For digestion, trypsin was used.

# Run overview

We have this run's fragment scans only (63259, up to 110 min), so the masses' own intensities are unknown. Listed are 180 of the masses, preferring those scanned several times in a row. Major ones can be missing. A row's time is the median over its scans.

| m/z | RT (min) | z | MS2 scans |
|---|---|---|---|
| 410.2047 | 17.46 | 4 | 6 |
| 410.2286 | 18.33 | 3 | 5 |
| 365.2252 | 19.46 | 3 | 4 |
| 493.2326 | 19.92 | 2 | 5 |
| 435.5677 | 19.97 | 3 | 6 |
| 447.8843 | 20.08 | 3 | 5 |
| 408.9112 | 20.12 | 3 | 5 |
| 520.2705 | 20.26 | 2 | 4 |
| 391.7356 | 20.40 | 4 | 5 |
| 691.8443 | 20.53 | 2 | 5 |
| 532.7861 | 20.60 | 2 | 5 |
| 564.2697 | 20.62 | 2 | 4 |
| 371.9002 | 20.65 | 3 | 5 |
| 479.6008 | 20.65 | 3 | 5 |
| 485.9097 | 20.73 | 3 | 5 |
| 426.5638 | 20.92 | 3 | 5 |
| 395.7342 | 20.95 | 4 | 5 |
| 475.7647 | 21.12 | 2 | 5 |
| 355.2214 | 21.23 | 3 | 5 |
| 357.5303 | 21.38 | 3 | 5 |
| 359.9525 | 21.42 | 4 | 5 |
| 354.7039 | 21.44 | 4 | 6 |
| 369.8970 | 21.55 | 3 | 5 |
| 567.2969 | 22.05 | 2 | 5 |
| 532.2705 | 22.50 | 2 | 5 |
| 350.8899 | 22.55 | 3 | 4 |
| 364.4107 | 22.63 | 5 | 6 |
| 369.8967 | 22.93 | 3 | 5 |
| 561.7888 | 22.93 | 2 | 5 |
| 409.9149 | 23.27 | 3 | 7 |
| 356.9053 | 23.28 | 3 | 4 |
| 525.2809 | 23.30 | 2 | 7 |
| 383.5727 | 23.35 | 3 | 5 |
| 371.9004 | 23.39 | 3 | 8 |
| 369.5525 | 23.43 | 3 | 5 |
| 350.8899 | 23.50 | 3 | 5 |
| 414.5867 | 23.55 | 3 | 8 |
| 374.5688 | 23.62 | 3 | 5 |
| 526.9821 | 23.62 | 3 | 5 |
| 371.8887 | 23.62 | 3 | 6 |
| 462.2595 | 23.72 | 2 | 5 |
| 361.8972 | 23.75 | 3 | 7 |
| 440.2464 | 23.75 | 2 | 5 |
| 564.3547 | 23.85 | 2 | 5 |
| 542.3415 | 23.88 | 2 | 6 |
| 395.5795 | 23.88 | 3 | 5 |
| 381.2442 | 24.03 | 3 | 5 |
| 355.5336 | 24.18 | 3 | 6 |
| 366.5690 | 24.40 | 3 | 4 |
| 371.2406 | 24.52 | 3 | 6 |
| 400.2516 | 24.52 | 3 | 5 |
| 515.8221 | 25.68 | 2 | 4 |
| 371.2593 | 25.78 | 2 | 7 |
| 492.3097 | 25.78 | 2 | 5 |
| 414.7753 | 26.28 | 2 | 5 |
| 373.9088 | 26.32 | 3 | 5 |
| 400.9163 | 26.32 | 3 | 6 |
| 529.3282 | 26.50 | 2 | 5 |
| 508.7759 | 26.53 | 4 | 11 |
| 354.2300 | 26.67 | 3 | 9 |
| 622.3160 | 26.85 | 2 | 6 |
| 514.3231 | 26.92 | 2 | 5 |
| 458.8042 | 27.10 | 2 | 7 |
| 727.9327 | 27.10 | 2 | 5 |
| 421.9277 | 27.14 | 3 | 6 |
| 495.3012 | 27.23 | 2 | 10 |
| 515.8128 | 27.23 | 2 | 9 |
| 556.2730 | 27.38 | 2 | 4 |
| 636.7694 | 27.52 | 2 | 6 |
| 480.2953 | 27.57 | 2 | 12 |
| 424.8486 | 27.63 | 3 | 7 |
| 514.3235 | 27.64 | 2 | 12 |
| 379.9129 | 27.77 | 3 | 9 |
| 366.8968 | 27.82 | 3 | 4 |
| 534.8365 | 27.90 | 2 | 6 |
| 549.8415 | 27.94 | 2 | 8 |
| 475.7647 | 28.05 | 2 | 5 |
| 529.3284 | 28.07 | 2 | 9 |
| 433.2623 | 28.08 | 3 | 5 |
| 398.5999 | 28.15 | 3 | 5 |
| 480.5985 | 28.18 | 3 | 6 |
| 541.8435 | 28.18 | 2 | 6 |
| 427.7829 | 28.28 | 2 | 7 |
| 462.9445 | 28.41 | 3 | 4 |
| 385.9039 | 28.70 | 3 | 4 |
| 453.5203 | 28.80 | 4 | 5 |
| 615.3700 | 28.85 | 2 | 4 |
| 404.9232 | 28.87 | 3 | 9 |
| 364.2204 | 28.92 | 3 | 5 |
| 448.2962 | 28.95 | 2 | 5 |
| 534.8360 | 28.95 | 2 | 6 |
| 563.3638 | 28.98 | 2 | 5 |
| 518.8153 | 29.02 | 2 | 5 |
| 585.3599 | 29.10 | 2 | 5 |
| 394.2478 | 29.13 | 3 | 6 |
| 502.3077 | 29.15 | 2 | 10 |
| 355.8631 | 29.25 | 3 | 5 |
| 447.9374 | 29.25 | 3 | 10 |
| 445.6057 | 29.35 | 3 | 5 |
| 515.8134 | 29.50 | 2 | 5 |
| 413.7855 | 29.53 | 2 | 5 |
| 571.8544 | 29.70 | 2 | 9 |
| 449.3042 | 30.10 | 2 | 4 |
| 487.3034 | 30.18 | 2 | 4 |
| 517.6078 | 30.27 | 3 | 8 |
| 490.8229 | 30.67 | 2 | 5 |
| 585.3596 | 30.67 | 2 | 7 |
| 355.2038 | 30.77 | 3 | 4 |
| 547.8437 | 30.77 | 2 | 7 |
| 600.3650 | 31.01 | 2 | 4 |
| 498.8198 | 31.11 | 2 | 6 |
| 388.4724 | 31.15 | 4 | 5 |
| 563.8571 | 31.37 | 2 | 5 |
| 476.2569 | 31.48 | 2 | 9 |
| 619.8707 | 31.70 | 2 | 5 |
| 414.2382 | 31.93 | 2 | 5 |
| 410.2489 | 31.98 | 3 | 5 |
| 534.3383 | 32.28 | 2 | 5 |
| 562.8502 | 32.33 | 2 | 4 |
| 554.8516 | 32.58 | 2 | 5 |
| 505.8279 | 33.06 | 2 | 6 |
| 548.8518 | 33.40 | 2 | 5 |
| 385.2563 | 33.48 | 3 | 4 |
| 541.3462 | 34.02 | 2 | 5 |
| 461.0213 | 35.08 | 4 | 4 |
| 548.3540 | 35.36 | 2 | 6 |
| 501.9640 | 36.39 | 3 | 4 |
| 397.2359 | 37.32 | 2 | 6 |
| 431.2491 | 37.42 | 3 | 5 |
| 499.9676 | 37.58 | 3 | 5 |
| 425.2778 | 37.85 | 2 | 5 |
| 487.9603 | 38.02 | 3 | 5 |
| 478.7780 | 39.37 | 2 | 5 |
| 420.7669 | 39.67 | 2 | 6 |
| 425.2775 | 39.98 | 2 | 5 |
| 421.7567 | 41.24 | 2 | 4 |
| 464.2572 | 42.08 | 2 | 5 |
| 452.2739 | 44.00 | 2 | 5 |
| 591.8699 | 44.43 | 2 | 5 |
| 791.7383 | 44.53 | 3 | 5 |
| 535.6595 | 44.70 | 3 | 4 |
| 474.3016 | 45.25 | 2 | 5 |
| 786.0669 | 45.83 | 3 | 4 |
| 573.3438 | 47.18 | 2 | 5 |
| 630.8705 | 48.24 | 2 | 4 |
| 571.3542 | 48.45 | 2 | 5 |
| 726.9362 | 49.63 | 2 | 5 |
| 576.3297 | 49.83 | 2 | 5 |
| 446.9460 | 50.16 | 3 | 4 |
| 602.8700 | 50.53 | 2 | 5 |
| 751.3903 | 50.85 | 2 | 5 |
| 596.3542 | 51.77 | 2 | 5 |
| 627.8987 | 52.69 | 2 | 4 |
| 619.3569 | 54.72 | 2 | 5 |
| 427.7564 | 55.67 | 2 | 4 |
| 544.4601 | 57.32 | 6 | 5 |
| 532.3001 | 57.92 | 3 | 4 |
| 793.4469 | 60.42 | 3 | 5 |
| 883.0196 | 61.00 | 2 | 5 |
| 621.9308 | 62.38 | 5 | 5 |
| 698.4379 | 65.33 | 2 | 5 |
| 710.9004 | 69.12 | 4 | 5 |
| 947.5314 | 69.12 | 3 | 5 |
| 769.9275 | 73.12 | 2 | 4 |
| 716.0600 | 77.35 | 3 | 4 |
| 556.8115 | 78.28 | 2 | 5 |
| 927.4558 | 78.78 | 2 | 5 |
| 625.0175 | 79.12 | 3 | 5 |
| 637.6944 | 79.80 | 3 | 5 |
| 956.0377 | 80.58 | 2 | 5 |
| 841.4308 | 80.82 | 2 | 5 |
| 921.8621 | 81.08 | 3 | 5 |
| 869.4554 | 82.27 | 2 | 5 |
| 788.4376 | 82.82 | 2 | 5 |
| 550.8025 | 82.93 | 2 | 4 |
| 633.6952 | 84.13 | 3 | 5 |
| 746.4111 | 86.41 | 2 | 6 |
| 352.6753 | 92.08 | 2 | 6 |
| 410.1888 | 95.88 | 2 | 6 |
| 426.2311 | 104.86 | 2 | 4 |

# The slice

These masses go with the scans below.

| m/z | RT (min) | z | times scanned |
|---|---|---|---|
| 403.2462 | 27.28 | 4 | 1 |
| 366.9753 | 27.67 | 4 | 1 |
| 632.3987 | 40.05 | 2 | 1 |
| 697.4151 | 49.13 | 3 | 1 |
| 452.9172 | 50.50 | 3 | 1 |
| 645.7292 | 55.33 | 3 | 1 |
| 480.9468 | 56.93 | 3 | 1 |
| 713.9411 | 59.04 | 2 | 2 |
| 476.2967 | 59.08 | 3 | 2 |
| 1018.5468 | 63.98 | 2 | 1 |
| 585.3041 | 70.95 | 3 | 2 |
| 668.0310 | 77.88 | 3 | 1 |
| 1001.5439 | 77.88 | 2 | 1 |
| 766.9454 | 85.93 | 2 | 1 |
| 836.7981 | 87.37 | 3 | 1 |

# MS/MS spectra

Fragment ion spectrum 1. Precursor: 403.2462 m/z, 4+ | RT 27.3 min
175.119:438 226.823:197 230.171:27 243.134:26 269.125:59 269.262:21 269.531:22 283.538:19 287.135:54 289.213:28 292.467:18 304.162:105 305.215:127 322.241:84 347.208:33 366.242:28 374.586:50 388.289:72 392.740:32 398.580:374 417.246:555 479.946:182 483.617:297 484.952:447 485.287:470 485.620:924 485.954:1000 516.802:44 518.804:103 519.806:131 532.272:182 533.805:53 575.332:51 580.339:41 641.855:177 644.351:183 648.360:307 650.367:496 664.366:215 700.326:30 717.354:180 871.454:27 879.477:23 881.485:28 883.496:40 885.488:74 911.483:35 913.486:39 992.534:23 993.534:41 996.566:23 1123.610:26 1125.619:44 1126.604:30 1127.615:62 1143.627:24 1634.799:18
Candidates:
#1 (tmtpro)-RK(tmtpro)GQDIER, 0.99
Ion assignments: 175.119 = y1, 287.135 = y2-NH3, 304.162 = y2, 305.215 = tag ion, 398.580 = b5 3+, 417.246 = y3, 532.272 = y4, 575.332 = y7 2+, 700.326 = y6-NH3, 717.354 = y6

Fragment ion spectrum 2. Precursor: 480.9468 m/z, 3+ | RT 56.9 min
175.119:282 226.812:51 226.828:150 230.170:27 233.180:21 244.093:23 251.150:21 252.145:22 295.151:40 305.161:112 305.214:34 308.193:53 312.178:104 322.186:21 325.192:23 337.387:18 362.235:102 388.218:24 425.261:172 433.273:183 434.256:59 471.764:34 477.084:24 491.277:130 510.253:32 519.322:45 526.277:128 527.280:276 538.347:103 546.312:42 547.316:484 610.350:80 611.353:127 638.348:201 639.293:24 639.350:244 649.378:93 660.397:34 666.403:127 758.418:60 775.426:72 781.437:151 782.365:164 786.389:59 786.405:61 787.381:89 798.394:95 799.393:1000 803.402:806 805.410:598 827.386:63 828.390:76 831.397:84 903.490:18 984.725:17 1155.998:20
Candidates:
#1 (tmtpro)-GANIDQLIHR, 0.99
Ion assignments: 175.119 = y1, 295.151 = y2-NH3, 305.214 = tag ion, 312.178 = y2, 325.192 = y5-NH3 2+, 362.235 = b1, 425.261 = y3, 433.273 = b2, 519.322 = a3, 538.347 = y4, 547.316 = b3, 649.378 = y5-NH3, 660.397 = b4, 666.403 = y5, 775.426 = b5, 781.437 = y6, 903.490 = b6

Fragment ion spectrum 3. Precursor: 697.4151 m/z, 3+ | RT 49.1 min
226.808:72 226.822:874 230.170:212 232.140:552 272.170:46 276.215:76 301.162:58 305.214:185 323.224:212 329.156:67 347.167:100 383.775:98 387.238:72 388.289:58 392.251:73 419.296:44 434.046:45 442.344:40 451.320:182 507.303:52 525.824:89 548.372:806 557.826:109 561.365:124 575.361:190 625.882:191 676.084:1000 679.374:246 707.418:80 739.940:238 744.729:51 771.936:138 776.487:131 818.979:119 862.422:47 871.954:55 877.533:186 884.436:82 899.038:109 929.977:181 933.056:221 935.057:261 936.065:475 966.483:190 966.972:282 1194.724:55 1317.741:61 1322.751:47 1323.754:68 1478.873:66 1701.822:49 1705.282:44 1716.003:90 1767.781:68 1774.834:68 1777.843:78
Candidates:
#1 (tmtpro)-M(ox)K(tmtpro)ETVTVEPK(tmtpro), 0.99
Ion assignments: 305.214 = tag ion, 451.320 = y1, 507.303 = b3 2+, 548.372 = y2, 557.826 = b4 2+, 676.084 = p-CH4SO 3+, 707.418 = b7 2+, 771.936 = b8 2+, 776.487 = y4, 877.533 = y5, 1478.873 = b8-CH4SO

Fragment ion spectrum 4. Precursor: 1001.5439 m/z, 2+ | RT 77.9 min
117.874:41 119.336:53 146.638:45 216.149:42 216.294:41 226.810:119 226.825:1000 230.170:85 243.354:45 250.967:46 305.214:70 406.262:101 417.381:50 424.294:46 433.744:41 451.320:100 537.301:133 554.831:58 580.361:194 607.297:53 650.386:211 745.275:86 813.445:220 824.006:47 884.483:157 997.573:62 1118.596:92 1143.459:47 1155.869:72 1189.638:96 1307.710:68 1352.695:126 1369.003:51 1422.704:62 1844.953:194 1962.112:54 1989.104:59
Candidates:
#1 (tmtpro)-TMLYAIN(-nh3)GGVDEK(tmtpro), 0.70
Ion assignments: 305.214 = tag ion, 406.262 = b1, 451.320 = y1, 537.301 = b2, 580.361 = y2, 650.386 = b3, 813.445 = b4, 884.483 = b5, 997.573 = b6, 1118.596 = y8, 1189.638 = y9, 1307.710 = b10, 1352.695 = y10, 1422.704 = b11

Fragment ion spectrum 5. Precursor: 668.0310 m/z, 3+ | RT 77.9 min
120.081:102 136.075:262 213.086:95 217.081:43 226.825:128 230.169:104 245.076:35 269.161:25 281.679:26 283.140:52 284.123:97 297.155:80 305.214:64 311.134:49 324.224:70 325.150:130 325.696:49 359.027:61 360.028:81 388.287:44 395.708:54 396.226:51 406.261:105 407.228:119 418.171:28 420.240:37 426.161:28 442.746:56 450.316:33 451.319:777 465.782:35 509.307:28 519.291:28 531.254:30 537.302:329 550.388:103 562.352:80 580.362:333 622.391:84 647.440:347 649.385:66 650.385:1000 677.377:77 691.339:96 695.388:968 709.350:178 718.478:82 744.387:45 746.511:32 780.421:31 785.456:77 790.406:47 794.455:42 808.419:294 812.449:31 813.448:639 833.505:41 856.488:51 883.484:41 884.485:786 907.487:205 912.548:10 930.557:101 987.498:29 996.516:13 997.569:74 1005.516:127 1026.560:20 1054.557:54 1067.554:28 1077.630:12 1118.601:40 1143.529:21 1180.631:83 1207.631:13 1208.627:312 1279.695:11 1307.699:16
Candidates:
#1 (tmtpro)-TMLYAIN(-nh3)GGVDEK(tmtpro), 0.70
Ion assignments: 136.075 = imm. Y, 217.081 = int DE-CO, 245.076 = int DE, 281.679 = y2-H2O 2+, 305.214 = tag ion, 311.134 = int N(-nh3)GGV, 325.150 = int IN(-nh3)GG, 406.261 = b1, 451.319 = y1, 509.307 = a2, 519.291 = b2-H2O, 537.302 = b2, 562.352 = y2-H2O, 580.362 = y2, 622.391 = a3, 650.385 = b3, 677.377 = y3-H2O, 695.388 = y3, 785.456 = a4, 790.406 = y12-NH3 2+, 794.455 = y4, 813.448 = b4, 856.488 = a5, 884.485 = b5, 987.498 = y7-H2O, 997.569 = b6, 1005.516 = y7, 1118.601 = y8, 1180.631 = a9, 1208.627 = b9, 1279.695 = a10, 1307.699 = b10

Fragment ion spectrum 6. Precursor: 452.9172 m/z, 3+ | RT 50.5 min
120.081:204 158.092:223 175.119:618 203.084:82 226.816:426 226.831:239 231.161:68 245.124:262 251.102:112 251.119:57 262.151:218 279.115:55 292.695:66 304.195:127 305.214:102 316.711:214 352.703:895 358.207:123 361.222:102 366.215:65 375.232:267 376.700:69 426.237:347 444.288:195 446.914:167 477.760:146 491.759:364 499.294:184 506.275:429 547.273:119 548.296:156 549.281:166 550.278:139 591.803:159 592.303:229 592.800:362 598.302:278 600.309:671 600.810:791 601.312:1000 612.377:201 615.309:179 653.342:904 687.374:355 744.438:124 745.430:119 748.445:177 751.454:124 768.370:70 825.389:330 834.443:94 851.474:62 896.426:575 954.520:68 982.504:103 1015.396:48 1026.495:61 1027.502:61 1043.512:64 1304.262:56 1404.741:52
Candidates:
#1 (tmtpro)-RAGDFMLSR, 0.99
Ion assignments: 120.081 = imm. F, 158.092 = y1-NH3, 175.119 = y1, 231.161 = b1 2+, 245.124 = y2-NH3, 251.119 = int FM-CO, 262.151 = y2, 279.115 = int FM, 305.214 = tag ion, 352.703 = b4 2+, 358.207 = y3-NH3, 375.232 = y3, 426.237 = b5 2+, 446.914 = p-H2O 3+, 491.759 = b6 2+, 506.275 = y4, 548.296 = b7 2+, 653.342 = y5, 687.374 = b4-NH3, 768.370 = y6, 825.389 = y7, 834.443 = b5-NH3, 851.474 = b5, 896.426 = y8, 954.520 = a6, 982.504 = b6

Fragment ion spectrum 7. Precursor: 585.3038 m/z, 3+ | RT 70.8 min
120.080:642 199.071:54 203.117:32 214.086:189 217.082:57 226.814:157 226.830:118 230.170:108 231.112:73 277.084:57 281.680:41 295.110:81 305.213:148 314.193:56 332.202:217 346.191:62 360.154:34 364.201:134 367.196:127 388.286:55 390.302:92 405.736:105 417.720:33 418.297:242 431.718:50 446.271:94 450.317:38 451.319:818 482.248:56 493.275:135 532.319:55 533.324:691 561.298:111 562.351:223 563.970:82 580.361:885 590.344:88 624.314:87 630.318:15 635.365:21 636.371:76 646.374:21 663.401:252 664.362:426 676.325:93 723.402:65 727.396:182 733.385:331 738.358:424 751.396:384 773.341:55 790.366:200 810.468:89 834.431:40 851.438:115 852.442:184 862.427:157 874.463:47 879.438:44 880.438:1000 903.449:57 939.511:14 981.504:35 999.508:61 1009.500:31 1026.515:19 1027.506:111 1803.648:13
Candidates:
#1 (tmtpro)-IDMSEFM(ox)EK(tmtpro), 0.99
Ion assignments: 120.080 = imm. F, 199.071 = int SE-H2O, 217.082 = int SE, 277.084 = int M(ox)E, 281.680 = y2-H2O 2+, 295.110 = int FM(ox), 305.213 = tag ion, 332.202 = y3-CH4SO 2+, 364.201 = y3 2+, 390.302 = a1, 418.297 = b1, 451.319 = y1, 533.324 = b2, 562.351 = y2-H2O, 563.970 = p-CH4SO 3+, 580.361 = y2, 636.371 = a3, 663.401 = y3-CH4SO, 664.362 = b3, 723.402 = a4, 727.396 = y3, 733.385 = b4-H2O, 751.396 = b4, 810.468 = y4-CH4SO, 852.442 = a5, 862.427 = b5-H2O, 874.463 = y4, 880.438 = b5, 939.511 = y5-CH4SO, 999.508 = a6, 1009.500 = b6-H2O, 1027.506 = b6

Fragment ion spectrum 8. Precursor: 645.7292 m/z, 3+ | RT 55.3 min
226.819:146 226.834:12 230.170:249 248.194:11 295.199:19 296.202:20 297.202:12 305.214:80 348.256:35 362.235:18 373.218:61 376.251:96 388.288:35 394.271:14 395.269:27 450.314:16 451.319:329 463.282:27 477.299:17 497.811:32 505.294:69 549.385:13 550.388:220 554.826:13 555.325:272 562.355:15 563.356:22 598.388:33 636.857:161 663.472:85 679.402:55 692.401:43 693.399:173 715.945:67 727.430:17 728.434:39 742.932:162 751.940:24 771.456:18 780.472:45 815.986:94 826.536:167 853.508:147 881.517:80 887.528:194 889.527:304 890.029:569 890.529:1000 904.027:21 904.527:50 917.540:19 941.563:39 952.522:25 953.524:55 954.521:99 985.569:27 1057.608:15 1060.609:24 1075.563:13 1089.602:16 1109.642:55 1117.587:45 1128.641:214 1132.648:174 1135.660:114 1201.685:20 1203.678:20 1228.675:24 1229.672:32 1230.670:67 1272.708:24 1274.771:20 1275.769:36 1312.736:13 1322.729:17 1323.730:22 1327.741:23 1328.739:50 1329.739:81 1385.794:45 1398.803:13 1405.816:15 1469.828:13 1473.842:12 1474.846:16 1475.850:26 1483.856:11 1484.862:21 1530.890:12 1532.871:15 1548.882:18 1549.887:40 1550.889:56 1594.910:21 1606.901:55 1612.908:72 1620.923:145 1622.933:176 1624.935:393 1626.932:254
Candidates:
#1 (tmtpro)-AEGK(tmtpro)DYIVK(tmtpro), 0.99
Ion assignments: 305.214 = tag ion, 348.256 = a1, 376.251 = b1, 451.319 = y1, 477.299 = a2, 497.811 = b4 2+, 505.294 = b2, 550.388 = y2, 555.325 = b5 2+, 636.857 = b6 2+, 663.472 = y3, 693.399 = b7 2+, 715.945 = y7 2+, 742.932 = b8 2+, 771.456 = y8-H2O 2+, 780.472 = y8 2+, 826.536 = y4, 941.563 = y5, 1109.642 = b5, 1272.708 = b6, 1385.794 = b7, 1484.862 = b8

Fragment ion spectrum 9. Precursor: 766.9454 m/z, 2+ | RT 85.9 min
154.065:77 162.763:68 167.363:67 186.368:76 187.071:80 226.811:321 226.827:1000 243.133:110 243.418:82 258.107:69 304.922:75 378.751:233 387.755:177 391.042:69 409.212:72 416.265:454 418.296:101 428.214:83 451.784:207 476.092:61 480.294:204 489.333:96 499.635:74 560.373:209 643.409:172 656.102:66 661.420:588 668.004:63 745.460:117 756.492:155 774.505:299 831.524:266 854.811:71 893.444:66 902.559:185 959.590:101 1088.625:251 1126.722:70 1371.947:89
Candidates:
#1 (tmtpro)-LAATIGAGELEIA, 0.99
Ion assignments: 258.107 = int AGE, 418.296 = b1, 489.333 = b2, 560.373 = b3, 643.409 = b4-H2O, 661.420 = b4, 756.492 = b5-H2O, 774.505 = b5, 831.524 = b6, 902.559 = b7, 959.590 = b8, 1088.625 = b9

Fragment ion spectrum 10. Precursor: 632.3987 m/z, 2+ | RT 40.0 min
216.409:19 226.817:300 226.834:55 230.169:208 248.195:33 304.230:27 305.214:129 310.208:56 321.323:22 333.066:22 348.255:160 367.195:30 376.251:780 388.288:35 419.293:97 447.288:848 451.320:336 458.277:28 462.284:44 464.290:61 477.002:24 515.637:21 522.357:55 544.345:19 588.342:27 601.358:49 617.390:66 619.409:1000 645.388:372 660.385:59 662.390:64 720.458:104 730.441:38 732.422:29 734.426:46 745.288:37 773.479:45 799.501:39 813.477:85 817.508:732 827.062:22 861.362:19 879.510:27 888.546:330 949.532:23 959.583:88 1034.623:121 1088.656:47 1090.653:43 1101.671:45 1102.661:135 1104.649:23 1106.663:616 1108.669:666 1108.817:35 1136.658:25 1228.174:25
Candidates:
#1 (tmtpro)-AAPTPAK(tmtpro), 0.90
Ion assignments: 305.214 = tag ion, 348.255 = a1, 367.195 = int APTP, 376.251 = b1, 419.293 = a2, 447.288 = b2, 451.320 = y1, 522.357 = y2, 544.345 = b3, 617.390 = a4, 619.409 = y3, 645.388 = b4, 720.458 = y4, 799.501 = y5-H2O, 813.477 = b6, 817.508 = y5, 888.546 = y6

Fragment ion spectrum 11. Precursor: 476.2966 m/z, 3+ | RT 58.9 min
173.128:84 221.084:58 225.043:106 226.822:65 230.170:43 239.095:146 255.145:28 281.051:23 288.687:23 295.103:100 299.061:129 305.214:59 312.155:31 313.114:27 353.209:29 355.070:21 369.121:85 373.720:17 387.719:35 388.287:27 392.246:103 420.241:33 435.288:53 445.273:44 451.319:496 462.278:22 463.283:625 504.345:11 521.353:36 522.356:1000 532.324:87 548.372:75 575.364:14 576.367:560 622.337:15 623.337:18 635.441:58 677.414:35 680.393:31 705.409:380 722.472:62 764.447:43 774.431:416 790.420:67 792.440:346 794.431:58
Candidates:
#1 (tmtpro)-SAIESIAK(tmtpro), 0.99
Ion assignments: 305.214 = tag ion, 392.246 = b1, 435.288 = a2, 445.273 = b2-H2O, 451.319 = y1, 463.283 = b2, 504.345 = y2-H2O, 522.356 = y2, 548.372 = a3, 576.367 = b3, 635.441 = y3, 677.414 = a4, 705.409 = b4, 722.472 = y4, 764.447 = a5, 774.431 = b5-H2O, 792.440 = b5

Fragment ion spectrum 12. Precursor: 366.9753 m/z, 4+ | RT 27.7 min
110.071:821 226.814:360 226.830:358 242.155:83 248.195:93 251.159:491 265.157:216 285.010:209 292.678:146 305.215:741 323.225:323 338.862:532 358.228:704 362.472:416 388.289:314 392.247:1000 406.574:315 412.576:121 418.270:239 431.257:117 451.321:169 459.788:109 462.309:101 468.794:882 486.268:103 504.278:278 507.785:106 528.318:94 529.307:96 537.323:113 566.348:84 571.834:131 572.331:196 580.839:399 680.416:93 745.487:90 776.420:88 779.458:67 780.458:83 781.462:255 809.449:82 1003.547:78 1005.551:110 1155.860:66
Candidates:
#1 (tmtpro)-SHTIRDK(tmtpro), 0.98
Ion assignments: 110.071 = imm. H, 265.157 = b2 2+, 305.215 = tag ion, 338.862 = b6 3+, 362.472 = p-H2O 4+, 392.247 = b1, 418.270 = y4 2+, 451.321 = y1, 459.788 = y5-H2O 2+, 468.794 = y5 2+, 486.268 = int TIRD, 507.785 = b6 2+, 528.318 = y6-H2O 2+, 529.307 = b2, 537.323 = y6 2+, 566.348 = y2

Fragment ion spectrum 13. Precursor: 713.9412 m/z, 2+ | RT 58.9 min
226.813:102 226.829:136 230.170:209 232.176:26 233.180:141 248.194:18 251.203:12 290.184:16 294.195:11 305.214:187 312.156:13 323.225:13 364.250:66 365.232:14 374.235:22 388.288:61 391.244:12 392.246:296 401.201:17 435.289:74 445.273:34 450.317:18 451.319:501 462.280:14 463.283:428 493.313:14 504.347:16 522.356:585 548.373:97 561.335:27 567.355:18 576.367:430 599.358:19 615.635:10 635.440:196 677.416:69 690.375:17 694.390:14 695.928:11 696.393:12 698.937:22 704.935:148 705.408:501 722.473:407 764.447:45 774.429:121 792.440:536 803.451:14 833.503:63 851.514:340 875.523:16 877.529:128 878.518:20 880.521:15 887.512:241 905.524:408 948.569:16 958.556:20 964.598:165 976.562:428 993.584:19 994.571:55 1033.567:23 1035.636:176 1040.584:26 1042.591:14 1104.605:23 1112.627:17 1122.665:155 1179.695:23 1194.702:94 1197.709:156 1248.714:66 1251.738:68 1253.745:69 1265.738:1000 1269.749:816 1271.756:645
The same neutral mass as scan 11, in a different charge state and at about the same time. Recurring here: that scan's b2, b3, b4, b5, y1, y2, y3 and y4.
Candidates:
#1 (tmtpro)-SAIESIAK(tmtpro), 0.99
Ion assignments: 305.214 = tag ion, 364.250 = a1, 392.246 = b1, 401.201 = int AIES, 435.289 = a2, 445.273 = b2-H2O, 451.319 = y1, 463.283 = b2, 504.347 = y2-H2O, 522.356 = y2, 548.373 = a3, 576.367 = b3, 635.440 = y3, 677.416 = a4, 704.935 = p-H2O 2+, 705.408 = b4, 722.473 = y4, 764.447 = a5, 774.429 = b5-H2O, 792.440 = b5, 833.503 = y5-H2O, 851.514 = y5, 877.529 = a6, 887.512 = b6-H2O, 905.524 = b6, 948.569 = a7, 958.556 = b7-H2O, 964.598 = y6, 976.562 = b7, 1035.636 = y7

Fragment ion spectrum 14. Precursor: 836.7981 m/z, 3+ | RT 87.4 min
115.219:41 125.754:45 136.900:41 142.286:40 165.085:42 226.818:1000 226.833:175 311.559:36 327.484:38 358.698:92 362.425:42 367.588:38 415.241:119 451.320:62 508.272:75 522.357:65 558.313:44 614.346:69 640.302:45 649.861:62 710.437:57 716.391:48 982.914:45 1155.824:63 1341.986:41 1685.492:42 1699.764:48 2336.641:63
Candidates:
#1 (tmtpro)-NPEAIADVIAAGAETASTAK(tmtpro), 0.60
Ion assignments: 451.320 = y1, 522.357 = y2, 710.437 = y4, 716.391 = b4

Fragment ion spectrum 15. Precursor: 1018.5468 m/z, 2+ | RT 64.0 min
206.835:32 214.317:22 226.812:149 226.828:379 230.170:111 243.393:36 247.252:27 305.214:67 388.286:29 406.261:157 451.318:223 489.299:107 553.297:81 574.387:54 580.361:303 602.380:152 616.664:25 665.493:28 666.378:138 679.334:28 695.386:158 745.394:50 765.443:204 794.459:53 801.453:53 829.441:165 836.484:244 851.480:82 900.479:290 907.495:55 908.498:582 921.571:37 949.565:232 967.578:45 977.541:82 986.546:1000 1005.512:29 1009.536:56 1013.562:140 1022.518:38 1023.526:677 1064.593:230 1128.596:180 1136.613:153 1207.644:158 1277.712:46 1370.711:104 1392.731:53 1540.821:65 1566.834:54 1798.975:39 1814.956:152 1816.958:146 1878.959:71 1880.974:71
Candidates:
#1 (tmtpro)-TM(ox)LYAIN(deam)GGVDEK(tmtpro), 0.99
Ion assignments: 305.214 = tag ion, 406.261 = b1, 451.318 = y1, 489.299 = b2-CH4SO, 553.297 = b2, 580.361 = y2, 602.380 = b3-CH4SO, 666.378 = b3, 695.386 = y3, 765.443 = b4-CH4SO, 794.459 = y4, 801.453 = a4, 829.441 = b4, 836.484 = b5-CH4SO, 851.480 = y5, 900.479 = b5, 908.498 = y6, 949.565 = b6-CH4SO, 986.546 = p-CH4SO 2+, 1005.512 = y7-H2O, 1009.536 = p-H2O 2+, 1013.562 = b6, 1023.526 = y7, 1064.593 = b7-CH4SO, 1128.596 = b7, 1136.613 = y8, 1207.644 = y9, 1370.711 = y10, 1392.731 = b11-CH4SO, 1566.834 = y12-CH4SO

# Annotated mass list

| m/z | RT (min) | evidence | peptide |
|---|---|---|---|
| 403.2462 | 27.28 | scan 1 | (tmtpro)-RK(tmtpro)GQDIER |
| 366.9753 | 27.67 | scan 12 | (tmtpro)-SHTIRDK(tmtpro) |
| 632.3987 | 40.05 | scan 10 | (tmtpro)-AAPTPAK(tmtpro) |
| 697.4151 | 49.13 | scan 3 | (tmtpro)-M(ox)K(tmtpro)ETVTVEPK(tmtpro) |
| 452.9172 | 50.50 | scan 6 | (tmtpro)-RAGDFMLSR |
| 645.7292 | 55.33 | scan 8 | (tmtpro)-AEGK(tmtpro)DYIVK(tmtpro) |
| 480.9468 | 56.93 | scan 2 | (tmtpro)-GANIDQLIHR |
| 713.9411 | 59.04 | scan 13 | (tmtpro)-SAIESIAK(tmtpro) |
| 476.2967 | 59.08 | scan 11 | (tmtpro)-SAIESIAK(tmtpro) |
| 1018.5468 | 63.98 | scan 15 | (tmtpro)-TM(ox)LYAIN(deam)GGVDEK(tmtpro) |
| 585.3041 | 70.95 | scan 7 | (tmtpro)-IDMSEFM(ox)EK(tmtpro) |
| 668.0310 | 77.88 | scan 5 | (tmtpro)-TMLYAIN(-nh3)GGVDEK(tmtpro) (uncertain) |
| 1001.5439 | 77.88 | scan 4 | (tmtpro)-TMLYAIN(-nh3)GGVDEK(tmtpro) (uncertain) |
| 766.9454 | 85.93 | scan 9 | (tmtpro)-LAATIGAGELEIA |
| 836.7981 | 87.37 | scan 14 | (tmtpro)-NPEAIADVIAAGAETASTAK(tmtpro) (uncertain) |